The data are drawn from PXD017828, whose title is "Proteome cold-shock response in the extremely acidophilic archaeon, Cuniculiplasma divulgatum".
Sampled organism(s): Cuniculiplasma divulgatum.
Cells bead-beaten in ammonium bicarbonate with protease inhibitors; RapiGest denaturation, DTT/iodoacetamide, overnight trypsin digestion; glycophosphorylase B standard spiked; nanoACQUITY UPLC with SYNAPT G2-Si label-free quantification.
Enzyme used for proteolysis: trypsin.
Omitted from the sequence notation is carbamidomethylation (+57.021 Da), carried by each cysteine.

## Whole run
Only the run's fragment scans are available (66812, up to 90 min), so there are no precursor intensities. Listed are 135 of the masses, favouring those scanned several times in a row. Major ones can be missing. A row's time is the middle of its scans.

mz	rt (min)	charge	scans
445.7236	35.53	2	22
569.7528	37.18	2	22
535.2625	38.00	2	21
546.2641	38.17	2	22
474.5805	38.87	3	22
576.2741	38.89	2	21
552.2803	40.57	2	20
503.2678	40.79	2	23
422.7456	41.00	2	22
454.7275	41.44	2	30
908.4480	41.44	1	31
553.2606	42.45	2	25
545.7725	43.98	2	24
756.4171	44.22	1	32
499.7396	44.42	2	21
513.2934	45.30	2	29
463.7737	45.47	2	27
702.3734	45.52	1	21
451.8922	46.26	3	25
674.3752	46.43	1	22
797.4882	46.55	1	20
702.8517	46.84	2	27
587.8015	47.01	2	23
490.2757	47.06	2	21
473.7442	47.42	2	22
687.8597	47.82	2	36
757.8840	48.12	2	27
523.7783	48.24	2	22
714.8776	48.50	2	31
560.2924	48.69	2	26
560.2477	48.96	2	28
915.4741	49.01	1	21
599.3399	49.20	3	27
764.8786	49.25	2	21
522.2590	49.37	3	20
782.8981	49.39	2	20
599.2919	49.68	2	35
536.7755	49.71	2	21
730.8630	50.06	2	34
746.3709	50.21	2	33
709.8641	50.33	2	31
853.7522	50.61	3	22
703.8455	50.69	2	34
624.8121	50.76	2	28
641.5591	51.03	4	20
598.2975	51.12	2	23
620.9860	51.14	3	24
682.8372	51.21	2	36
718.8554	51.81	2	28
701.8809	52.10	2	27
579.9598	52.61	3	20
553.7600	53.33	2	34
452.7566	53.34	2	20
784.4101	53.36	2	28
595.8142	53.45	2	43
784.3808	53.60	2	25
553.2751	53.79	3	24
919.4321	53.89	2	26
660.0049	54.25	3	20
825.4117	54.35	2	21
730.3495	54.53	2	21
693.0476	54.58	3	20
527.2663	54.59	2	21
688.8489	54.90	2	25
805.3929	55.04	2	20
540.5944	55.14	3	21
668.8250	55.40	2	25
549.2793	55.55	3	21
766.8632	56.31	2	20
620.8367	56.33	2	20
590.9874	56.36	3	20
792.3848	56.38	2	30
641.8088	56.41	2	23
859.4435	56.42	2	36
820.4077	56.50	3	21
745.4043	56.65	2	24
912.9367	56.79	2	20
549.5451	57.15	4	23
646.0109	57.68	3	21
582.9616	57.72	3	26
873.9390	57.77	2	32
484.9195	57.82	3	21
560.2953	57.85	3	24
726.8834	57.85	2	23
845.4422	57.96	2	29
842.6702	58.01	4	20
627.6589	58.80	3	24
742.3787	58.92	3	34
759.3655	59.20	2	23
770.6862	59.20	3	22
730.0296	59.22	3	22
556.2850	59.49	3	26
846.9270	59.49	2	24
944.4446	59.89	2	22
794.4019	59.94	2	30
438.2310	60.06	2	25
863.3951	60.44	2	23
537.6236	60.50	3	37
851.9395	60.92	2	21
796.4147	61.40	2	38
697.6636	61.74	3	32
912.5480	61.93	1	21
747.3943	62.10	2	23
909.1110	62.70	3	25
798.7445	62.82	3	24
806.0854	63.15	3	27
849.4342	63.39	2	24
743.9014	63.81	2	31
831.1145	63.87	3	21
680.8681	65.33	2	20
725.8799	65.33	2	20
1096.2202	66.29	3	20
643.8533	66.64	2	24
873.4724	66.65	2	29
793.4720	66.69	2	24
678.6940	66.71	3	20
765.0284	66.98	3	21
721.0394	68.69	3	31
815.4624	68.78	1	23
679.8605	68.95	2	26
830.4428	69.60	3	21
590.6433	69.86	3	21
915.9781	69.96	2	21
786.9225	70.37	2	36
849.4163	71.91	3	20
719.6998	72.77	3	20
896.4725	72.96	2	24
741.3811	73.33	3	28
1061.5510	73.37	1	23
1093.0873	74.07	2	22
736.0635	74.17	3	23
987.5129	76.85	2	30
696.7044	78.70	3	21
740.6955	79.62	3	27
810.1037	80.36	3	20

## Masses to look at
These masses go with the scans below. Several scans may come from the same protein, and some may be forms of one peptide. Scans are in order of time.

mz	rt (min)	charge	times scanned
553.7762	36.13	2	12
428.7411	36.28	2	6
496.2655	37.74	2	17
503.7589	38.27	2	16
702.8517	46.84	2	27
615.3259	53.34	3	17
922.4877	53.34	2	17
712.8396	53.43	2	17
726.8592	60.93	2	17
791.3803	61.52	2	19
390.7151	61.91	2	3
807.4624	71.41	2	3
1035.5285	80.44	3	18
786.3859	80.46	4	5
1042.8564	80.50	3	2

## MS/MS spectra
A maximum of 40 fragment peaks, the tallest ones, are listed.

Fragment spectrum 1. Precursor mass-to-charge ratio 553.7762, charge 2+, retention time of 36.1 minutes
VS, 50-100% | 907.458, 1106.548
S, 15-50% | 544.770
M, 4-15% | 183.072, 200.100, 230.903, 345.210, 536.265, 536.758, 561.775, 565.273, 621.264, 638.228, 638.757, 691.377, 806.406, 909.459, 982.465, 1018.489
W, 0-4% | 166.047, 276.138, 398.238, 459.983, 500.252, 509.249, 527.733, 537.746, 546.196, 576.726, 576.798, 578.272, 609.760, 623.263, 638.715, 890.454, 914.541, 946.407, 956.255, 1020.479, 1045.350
Best match: AQTDFQATPK (0.90)
From: Uncharacterized protein (CSP5_1998, A0A1N5WUP0)
Peaks accounted for: y8 at 907.458, prec at 1106.548, prec-H2O²⁺ at 544.770, b2 at 200.100, y9-NH3 at 1018.489, y7 at 806.406, y3 at 345.210, y6 at 691.377, y4-H2O at 398.238, y9-H2O²⁺ at 509.249

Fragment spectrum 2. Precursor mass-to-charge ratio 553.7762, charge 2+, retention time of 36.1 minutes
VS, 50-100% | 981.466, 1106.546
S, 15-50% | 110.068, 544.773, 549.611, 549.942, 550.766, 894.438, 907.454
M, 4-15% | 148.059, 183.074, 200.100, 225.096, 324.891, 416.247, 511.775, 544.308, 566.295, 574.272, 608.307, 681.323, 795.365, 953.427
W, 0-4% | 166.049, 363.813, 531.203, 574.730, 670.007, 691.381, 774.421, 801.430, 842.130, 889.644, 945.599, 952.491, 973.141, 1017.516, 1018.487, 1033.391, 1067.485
Same precursor as scan 1 and at about the same time. The peaks in common include that scan's b2, y6 and y8.
Best match: AQTDFQATPK (0.90)
From: Uncharacterized protein (CSP5_1998, A0A1N5WUP0)
Peaks accounted for: prec at 1106.546, y8 at 907.454, prec-H2O²⁺ at 544.773, b2 at 200.100, y5 at 544.308, b2-NH3 at 183.074, y4 at 416.247, y6 at 691.381, y9-H2O at 1017.516, y9-NH3 at 1018.487

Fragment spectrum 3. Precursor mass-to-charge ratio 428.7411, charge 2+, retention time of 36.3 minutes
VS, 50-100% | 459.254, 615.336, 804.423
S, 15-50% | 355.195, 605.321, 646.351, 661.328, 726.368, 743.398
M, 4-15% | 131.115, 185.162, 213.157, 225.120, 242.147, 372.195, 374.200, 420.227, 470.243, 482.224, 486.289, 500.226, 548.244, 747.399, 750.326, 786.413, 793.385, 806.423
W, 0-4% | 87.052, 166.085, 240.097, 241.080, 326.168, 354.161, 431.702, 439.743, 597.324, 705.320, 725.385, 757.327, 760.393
Best match: LQEIEPK (0.98)
From: NifX family protein (CPM_0276, A0A1N5SP87)
Peaks accounted for: y5 at 615.336, y6-NH3 at 726.368, y6 at 743.398, y3-H2O at 355.195, b2 at 242.147, y4 at 486.289, prec-NH3²⁺ at 420.227, b2-NH3 at 225.120, y6²⁺ at 372.195, y5-H2O at 597.324, b3-NH3 at 354.161, y6-H2O at 725.385

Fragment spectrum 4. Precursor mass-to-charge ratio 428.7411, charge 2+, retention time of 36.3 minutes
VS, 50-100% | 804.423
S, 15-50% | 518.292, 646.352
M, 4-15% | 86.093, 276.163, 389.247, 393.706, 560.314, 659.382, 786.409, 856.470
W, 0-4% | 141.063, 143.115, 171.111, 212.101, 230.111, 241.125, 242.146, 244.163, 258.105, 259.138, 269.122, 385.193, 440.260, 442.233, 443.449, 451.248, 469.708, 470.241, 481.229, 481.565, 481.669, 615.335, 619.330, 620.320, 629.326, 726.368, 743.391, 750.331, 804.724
Same precursor as scan 3 and at about the same time. Recurring here: that scan's b2, y5 and y6.
Best match: LQEIEPK (0.90)
From: NifX family protein (CPM_0276, A0A1N5SP87)
Peaks accounted for: y5 at 615.335, y2 at 244.163, y6 at 743.391, y6-NH3 at 726.368, b2 at 242.146

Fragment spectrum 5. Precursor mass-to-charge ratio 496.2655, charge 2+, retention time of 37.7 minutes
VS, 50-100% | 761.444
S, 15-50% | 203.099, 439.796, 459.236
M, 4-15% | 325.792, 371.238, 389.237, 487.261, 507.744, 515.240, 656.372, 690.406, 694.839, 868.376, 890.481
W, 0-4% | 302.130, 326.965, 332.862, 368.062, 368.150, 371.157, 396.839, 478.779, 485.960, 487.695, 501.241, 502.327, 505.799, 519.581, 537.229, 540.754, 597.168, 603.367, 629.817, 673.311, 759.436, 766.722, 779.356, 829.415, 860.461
Best match: TEASTIIEK (0.99)
From: Uncharacterized protein (CSP5_1998, A0A1N5WUP0)
Peaks accounted for: y7 at 761.444, a2 at 203.099, y6 at 690.406, y3 at 389.237, prec-H2O²⁺ at 487.261, y8 at 890.481, y4 at 502.327, b3 at 302.130, b4-H2O at 371.157, y5 at 603.367

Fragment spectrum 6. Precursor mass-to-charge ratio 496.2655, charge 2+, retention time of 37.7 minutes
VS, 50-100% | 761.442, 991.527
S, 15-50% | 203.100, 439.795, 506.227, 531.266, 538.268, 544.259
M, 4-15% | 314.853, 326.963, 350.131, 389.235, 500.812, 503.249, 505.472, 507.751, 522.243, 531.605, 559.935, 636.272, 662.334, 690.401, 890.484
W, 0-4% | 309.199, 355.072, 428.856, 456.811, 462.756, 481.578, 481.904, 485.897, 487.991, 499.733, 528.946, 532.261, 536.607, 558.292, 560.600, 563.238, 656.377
Same precursor as scan 5 and at about the same time. The peaks in common include that scan's y3, y6, y7 and y8.
Best match: TEASTIIEK (0.95)
From: Uncharacterized protein (CSP5_1998, A0A1N5WUP0)
Peaks accounted for: prec at 991.527, y7 at 761.442, a2 at 203.100, y6 at 690.401, y3 at 389.235, y8 at 890.484

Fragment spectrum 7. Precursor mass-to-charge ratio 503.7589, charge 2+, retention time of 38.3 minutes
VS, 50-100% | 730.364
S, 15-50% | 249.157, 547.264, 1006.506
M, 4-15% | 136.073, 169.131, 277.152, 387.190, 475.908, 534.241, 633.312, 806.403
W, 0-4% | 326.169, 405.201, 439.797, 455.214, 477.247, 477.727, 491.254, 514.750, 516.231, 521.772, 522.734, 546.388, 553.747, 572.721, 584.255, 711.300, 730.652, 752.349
Best match: YIPVEEEK (0.85)
From: NifX family protein (CPM_0276, A0A1N5SP87)
Peaks accounted for: y6 at 730.364, a2 at 249.157, prec at 1006.506, Y immonium at 136.073, b2 at 277.152, y5 at 633.312, y4 at 534.241, y3-H2O at 387.190, internal-PVEE at 455.214, y4-H2O at 516.231, internal-PVEEE at 584.255, y3 at 405.201

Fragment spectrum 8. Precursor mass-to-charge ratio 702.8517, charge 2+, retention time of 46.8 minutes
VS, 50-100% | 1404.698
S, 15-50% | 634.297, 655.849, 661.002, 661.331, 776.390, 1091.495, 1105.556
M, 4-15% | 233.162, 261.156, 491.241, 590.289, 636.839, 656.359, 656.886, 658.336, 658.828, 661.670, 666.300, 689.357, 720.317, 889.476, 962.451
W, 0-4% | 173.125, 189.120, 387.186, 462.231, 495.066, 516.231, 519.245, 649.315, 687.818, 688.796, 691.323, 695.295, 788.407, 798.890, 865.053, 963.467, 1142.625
Best match: GEISELSVQEASR (0.99)
From: Uncharacterized protein (CSP5_1998, A0A1N5WUP0)
Peaks accounted for: prec at 1404.698, y7 at 776.390, y10 at 1105.556, y8 at 889.476, y5 at 590.289, y6 at 689.357, b5 at 516.231, y4 at 462.231, b4 at 387.186

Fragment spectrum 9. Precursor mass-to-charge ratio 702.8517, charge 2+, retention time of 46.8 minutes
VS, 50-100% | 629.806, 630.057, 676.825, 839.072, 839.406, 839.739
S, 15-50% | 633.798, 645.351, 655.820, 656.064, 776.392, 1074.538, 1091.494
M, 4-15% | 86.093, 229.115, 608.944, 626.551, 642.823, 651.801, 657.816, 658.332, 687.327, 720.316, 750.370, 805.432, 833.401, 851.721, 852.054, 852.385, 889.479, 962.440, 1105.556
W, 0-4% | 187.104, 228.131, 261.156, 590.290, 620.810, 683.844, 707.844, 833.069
The same precursor as scan 8 and at about the same time. Recurring here: scan 8's y5, y7, y8 and y10.
Best match: GEISELSVQEASR (0.90)
From: Uncharacterized protein (CSP5_1998, A0A1N5WUP0)
Peaks accounted for: y7 at 776.392, y8 at 889.479, y10 at 1105.556, y5 at 590.290

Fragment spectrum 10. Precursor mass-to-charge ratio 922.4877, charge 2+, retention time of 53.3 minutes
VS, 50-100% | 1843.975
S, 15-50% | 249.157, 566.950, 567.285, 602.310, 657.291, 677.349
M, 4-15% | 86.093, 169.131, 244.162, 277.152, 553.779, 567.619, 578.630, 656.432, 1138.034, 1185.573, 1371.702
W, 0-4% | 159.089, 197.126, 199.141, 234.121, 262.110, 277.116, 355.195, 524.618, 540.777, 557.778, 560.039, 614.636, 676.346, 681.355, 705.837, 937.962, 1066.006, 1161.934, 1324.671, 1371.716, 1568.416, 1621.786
Best match: YIPVEEEKLQEIEPK (0.90)
From: NifX family protein (CPM_0276, A0A1N5SP87)
Peaks accounted for: prec at 1843.975, a2 at 249.157, b5 at 602.310, y11-H2O²⁺ at 677.349, y2 at 244.162, y11 at 1371.702, b2 at 277.152, y3-H2O at 355.195

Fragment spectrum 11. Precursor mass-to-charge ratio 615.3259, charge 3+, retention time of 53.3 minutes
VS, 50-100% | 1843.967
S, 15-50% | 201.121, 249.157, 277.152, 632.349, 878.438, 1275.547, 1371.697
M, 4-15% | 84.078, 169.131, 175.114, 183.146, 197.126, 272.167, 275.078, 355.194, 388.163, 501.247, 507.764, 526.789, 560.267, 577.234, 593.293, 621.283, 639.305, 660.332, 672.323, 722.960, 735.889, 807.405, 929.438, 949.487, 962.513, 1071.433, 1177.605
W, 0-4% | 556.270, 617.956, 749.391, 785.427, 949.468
Best match: YIPVEEEKLQEIEPK (0.60)
From: NifX family protein (CPM_0276, A0A1N5SP87), if the peptide is right
Peaks accounted for: prec at 1843.967, a2 at 249.157, y11 at 1371.697, b2 at 277.152, y12²⁺ at 735.889, y3-H2O at 355.194

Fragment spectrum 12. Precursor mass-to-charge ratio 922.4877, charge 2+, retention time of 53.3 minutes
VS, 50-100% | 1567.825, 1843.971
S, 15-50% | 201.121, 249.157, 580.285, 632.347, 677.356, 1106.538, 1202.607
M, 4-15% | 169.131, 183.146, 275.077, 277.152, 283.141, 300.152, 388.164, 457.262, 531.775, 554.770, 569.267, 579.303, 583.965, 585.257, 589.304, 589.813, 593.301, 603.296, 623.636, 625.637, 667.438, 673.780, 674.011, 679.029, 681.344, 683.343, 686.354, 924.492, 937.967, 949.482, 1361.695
Best match: YIPVEEEKLQEIEPK (0.60)
From: NifX family protein (CPM_0276, A0A1N5SP87), if the peptide is right
Peaks accounted for: prec at 1843.971, y13 at 1567.825, a2 at 249.157, y11-H2O²⁺ at 677.356, b2 at 277.152, y11²⁺ at 686.354

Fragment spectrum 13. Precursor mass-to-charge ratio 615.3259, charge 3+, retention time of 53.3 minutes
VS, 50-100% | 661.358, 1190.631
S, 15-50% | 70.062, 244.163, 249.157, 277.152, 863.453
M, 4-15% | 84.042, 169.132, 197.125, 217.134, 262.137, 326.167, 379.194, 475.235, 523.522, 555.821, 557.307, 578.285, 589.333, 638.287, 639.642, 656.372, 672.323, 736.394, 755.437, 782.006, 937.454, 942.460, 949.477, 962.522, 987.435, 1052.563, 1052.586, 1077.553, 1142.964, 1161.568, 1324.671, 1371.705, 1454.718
Same neutral mass as scan 10, in a different charge state and at about the same time. Recurring here: scan 10's b2, y2 and y11.
Best match: YIPVEEEKLQEIEPK (0.90)
From: NifX family protein (CPM_0276, A0A1N5SP87)
Peaks accounted for: a2 at 249.157, b2 at 277.152, y2 at 244.163, y11 at 1371.705, b12-NH3 at 1454.718, y9²⁺ at 557.307, internal-PVE at 326.167

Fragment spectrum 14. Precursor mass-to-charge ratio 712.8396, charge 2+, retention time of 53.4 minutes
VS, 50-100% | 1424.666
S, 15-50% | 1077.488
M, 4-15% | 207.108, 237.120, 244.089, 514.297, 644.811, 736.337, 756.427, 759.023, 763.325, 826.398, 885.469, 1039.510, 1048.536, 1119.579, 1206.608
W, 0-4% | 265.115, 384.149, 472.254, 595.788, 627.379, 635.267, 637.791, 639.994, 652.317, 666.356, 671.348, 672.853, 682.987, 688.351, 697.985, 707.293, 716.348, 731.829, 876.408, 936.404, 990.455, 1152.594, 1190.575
Best match: SFISNLQDSEER (0.90)
From: Uncharacterized protein (CSP5_1998, A0A1N5WUP0)
Peaks accounted for: prec at 1424.666, y9 at 1077.488, y6 at 763.325, y10 at 1190.575, y5 at 635.267, y8 at 990.455, y7 at 876.408, y10²⁺ at 595.788

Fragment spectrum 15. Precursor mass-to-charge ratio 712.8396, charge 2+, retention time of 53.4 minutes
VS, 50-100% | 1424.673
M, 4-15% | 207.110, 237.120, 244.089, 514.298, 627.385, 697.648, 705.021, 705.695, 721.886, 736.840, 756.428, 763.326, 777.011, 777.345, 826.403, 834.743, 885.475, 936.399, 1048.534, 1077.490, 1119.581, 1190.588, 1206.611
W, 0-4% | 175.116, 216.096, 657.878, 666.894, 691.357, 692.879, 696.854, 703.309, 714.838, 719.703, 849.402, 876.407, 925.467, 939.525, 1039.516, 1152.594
The same precursor as scan 14 and at about the same time. Recurring here: scan 14's y6, y7, y9 and y10.
Best match: SFISNLQDSEER (0.90)
From: Uncharacterized protein (CSP5_1998, A0A1N5WUP0)
Peaks accounted for: prec at 1424.673, y9 at 1077.490, y6 at 763.326, a2 at 207.110, y10 at 1190.588, y7 at 876.407, y1 at 175.116

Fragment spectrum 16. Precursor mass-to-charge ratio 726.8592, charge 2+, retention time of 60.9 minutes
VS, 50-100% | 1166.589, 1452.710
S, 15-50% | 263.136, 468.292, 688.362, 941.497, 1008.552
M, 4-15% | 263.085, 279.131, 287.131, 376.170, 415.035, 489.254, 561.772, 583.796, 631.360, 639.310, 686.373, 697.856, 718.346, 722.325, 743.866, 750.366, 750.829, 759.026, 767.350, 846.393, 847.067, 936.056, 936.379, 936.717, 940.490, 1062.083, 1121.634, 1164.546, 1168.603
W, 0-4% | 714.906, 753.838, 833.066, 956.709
Best match: NATPELDFNIYR (0.60)
From: NifX family protein (CPM_0276, A0A1N5SP87), if the peptide is right
Peaks accounted for: prec at 1452.710, y9 at 1166.589, y9²⁺ at 583.796, b3 at 287.131, prec-NH3²⁺ at 718.346, y7 at 940.490

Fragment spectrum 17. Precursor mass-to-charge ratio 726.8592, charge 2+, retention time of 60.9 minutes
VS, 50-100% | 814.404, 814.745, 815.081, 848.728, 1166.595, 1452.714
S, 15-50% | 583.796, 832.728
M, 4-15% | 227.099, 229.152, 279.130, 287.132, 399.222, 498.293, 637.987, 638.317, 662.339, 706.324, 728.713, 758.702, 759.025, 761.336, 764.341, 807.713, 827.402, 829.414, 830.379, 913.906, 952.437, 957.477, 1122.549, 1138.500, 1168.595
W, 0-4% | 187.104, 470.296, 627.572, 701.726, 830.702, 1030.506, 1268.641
Best match: NATPELDFNIYR (0.60)
From: NifX family protein (CPM_0276, A0A1N5SP87), if the peptide is right
Peaks accounted for: prec at 1452.714, y9 at 1166.595, y9²⁺ at 583.796, b3 at 287.132, y6 at 827.402

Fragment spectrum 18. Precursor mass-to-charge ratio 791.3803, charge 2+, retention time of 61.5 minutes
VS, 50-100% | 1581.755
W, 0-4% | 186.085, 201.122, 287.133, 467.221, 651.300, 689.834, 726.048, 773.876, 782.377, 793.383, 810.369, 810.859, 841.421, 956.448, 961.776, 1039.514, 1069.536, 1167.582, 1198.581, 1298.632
Best match: NATPELDFNIYRE (0.99)
From: NifX family protein (CPM_0276, A0A1N5SP87)
Peaks accounted for: prec at 1581.755, b3 at 287.133, prec-H2O²⁺ at 782.377, y7 at 956.448, b2 at 186.085, y6 at 841.421, y8 at 1069.536, y9 at 1198.581, y3 at 467.221, y11-H2O²⁺ at 689.834

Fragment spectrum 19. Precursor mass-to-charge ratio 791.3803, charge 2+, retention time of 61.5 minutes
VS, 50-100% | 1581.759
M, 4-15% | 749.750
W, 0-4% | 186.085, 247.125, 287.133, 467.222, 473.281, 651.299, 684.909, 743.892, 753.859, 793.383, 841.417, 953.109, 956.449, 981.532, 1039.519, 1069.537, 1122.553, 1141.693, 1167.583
Same precursor as scan 18 and at about the same time. The peaks in common include scan 18's b2, b3, y3, y6, y7 and y8.
Best match: NATPELDFNIYRE (0.90)
From: NifX family protein (CPM_0276, A0A1N5SP87)
Peaks accounted for: b3 at 287.133, y7 at 956.449, y8 at 1069.537, b2 at 186.085, y6 at 841.417, y3 at 467.222

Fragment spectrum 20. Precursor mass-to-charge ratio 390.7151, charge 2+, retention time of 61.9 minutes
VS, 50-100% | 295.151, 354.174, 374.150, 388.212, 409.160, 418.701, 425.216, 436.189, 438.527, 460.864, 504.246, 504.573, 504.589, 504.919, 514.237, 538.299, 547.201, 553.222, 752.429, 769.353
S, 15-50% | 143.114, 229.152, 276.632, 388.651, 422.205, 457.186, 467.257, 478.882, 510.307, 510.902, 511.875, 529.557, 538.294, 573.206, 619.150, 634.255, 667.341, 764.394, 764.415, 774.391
Best match: not identified

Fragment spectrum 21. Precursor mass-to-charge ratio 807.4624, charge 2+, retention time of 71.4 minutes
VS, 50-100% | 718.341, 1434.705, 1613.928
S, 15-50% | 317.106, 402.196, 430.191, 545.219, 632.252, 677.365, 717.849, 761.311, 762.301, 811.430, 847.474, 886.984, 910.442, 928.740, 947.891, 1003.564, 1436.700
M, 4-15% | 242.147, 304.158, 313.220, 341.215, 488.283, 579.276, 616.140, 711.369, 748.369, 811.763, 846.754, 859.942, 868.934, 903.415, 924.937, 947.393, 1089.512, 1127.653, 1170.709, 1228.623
Best match: AMAGILTLNADAIIVK (0.60)
From: NifX family protein (CPM_0276, A0A1N5SP87), if the peptide is right
Peaks accounted for: prec at 1613.928, y11 at 1170.709

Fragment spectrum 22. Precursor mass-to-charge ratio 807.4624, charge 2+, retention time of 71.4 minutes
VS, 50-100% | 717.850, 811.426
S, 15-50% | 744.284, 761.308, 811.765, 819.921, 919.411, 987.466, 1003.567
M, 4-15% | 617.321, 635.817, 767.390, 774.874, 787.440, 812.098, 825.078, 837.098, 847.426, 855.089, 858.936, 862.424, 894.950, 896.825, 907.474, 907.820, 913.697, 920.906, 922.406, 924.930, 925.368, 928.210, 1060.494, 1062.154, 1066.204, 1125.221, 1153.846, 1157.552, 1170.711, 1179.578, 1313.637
Best match: AMAGILTLNADAIIVK (0.60)
From: NifX family protein (CPM_0276, A0A1N5SP87), if the peptide is right
Peaks accounted for: y11 at 1170.711

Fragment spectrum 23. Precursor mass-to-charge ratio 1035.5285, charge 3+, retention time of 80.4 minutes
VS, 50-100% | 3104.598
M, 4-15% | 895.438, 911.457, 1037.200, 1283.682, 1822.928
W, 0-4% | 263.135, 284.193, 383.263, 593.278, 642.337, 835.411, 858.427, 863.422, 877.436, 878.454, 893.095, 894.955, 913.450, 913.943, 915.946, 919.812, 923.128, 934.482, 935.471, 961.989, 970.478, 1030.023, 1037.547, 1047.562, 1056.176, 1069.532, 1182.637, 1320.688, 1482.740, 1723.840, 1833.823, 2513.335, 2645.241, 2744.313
Best match: VIAVVDEEDVLTPLEYGNTIVEIDTETK (0.90)
From: NifX family protein (CPM_0276, A0A1N5SP87)
Peaks accounted for: prec at 3104.598, y16²⁺ at 911.457, b12 at 1283.682, y8 at 934.482, y17²⁺ at 961.989, y7 at 835.411, b11 at 1182.637, y5 at 593.278, b9 at 970.478, b10 at 1069.532, y9 at 1047.562, b4 at 383.263, b3 at 284.193, y13 at 1482.740

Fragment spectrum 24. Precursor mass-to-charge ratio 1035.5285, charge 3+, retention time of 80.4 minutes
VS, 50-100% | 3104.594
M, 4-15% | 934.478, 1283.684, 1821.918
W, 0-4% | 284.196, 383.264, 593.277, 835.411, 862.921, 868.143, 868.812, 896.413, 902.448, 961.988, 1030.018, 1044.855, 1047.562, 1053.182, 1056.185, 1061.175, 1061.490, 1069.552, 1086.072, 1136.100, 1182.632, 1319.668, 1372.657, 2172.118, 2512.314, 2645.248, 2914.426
The same precursor as scan 23 and at about the same time. The peaks in common include scan 23's b10, b11, b12, y5, y7, y8, y9 and y17²⁺.
Best match: VIAVVDEEDVLTPLEYGNTIVEIDTETK (0.90)
From: NifX family protein (CPM_0276, A0A1N5SP87)
Peaks accounted for: prec at 3104.594, y16 at 1821.918, b12 at 1283.684, y8 at 934.478, b11 at 1182.632, y17²⁺ at 961.988, b23 at 2512.314, y7 at 835.411, y5 at 593.277, b10 at 1069.552, b4 at 383.264, y12 at 1319.668, y9 at 1047.562, y16-H2O²⁺ at 902.448, y15²⁺ at 862.921, b3 at 284.196

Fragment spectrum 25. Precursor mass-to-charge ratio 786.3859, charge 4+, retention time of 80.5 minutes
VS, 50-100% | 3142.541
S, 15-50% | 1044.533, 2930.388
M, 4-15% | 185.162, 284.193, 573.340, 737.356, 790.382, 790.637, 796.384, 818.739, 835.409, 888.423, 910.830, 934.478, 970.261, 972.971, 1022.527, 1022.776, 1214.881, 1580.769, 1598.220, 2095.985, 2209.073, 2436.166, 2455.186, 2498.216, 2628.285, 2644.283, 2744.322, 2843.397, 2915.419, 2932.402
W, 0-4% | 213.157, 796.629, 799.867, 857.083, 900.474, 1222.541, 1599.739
Best match: VIAVVDEEDVLTPLEYGNTIVEIDTETK, carrying a calcium ion in place of two protons (+37.947 Da) at an undetermined site (0.40)
From: NifX family protein (CPM_0276, A0A1N5SP87), if the peptide is right
Peaks accounted for: prec at 3142.541, y26 at 2930.388, y8 at 934.478, b19 at 2095.985, b20 at 2209.073, y7 at 835.409

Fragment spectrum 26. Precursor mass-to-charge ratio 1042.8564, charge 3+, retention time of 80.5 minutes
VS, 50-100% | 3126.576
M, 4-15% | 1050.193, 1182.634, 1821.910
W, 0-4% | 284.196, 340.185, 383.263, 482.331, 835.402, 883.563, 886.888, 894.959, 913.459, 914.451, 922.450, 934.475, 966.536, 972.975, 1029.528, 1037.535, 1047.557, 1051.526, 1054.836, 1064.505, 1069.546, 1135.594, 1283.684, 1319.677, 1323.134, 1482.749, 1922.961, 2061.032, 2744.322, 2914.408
Best match: VIAVVDEEDVLTPLEYGNTIVEIDTETK plus a sodium ion in place of a proton (+21.982 Da), site not determined (0.40)
From: NifX family protein (CPM_0276, A0A1N5SP87), if the peptide is right
Peaks accounted for: prec at 3126.576, b11 at 1182.634, y24 at 2744.322, y8 at 934.475, y18²⁺ at 1029.528, y12 at 1319.677, y26 at 2914.408, b10 at 1069.546, b12 at 1283.684, y7 at 835.402, y23²⁺ at 1323.134, b4 at 383.263, b10-H2O at 1051.526, y16²⁺ at 922.450, y9 at 1047.557, b3 at 284.196, y16-H2O²⁺ at 913.459, y17²⁺ at 972.975, y13 at 1482.749, b5 at 482.331

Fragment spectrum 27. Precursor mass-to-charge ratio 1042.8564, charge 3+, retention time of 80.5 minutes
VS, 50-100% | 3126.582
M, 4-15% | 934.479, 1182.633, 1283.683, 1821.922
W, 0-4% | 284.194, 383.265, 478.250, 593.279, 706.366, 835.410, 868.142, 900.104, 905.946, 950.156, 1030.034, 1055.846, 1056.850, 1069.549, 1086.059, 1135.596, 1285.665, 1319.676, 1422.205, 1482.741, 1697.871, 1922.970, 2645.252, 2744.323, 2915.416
Best match: VIAVVDEEDVLTPLEYGNTIVEIDTETK, carrying a sodium ion in place of a proton (+21.982 Da) at an undetermined site (0.40)
From: NifX family protein (CPM_0276, A0A1N5SP87), if the peptide is right
Peaks accounted for: prec at 3126.582, y16 at 1821.922, y8 at 934.479, y17 at 1922.970, y5 at 593.279, y12 at 1319.676, y7 at 835.410, y23 at 2645.252, y24 at 2744.323, b4 at 383.265, y6 at 706.366, y13 at 1482.741, y25²⁺ at 1422.205, y4 at 478.250

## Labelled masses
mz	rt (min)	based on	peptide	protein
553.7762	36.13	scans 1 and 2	AQTDFQATPK	Uncharacterized protein (A0A1N5WUP0)
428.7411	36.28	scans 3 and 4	LQEIEPK	NifX family protein (A0A1N5SP87)
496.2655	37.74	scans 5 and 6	TEASTIIEK	Uncharacterized protein (A0A1N5WUP0)
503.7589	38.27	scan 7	YIPVEEEK	NifX family protein (A0A1N5SP87)
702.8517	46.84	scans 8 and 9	GEISELSVQEASR	Uncharacterized protein (A0A1N5WUP0)
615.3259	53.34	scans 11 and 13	YIPVEEEKLQEIEPK	NifX family protein (A0A1N5SP87)
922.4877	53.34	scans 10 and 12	YIPVEEEKLQEIEPK	NifX family protein (A0A1N5SP87)
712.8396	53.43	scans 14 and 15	SFISNLQDSEER	Uncharacterized protein (A0A1N5WUP0)
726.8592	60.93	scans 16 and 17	NATPELDFNIYR (uncertain)	NifX family protein (A0A1N5SP87), if the peptide is right
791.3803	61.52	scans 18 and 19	NATPELDFNIYRE	NifX family protein (A0A1N5SP87)
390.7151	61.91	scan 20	unlabelled	-
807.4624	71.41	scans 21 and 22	AMAGILTLNADAIIVK (uncertain)	NifX family protein (A0A1N5SP87), if the peptide is right
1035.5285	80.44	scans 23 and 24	VIAVVDEEDVLTPLEYGNTIVEIDTETK	NifX family protein (A0A1N5SP87)
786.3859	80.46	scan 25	VIAVVDEEDVLTPLEYGNTIVEIDTETK plus a calcium ion in place of two protons (+37.947 Da), site not determined (only a guess)	NifX family protein (A0A1N5SP87), if the peptide is right
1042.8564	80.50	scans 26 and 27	VIAVVDEEDVLTPLEYGNTIVEIDTETK + a sodium ion in place of a proton (+21.982 Da) (site open) (only a guess)	NifX family protein (A0A1N5SP87), if the peptide is right

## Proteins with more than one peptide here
- Scans 1, 2, 5, 6, 8, 9, 14 and 15: 4 peptides of Uncharacterized protein (CSP5_1998, A0A1N5WUP0). These scans cover residues 21-33, 60-71, 114-123 and 159-167 of its 170 residues.
- Scans 3, 4, 7, 10, 13, 18, 19, 23 and 24: 5 peptides of NifX family protein (CPM_0276, A0A1N5SP87). These scans cover residues 3-30, 83-97 and 104-116 of its 116 residues. Scans 11, 12, 16, 17, 21, 22, 25, 26 and 27 may belong here too.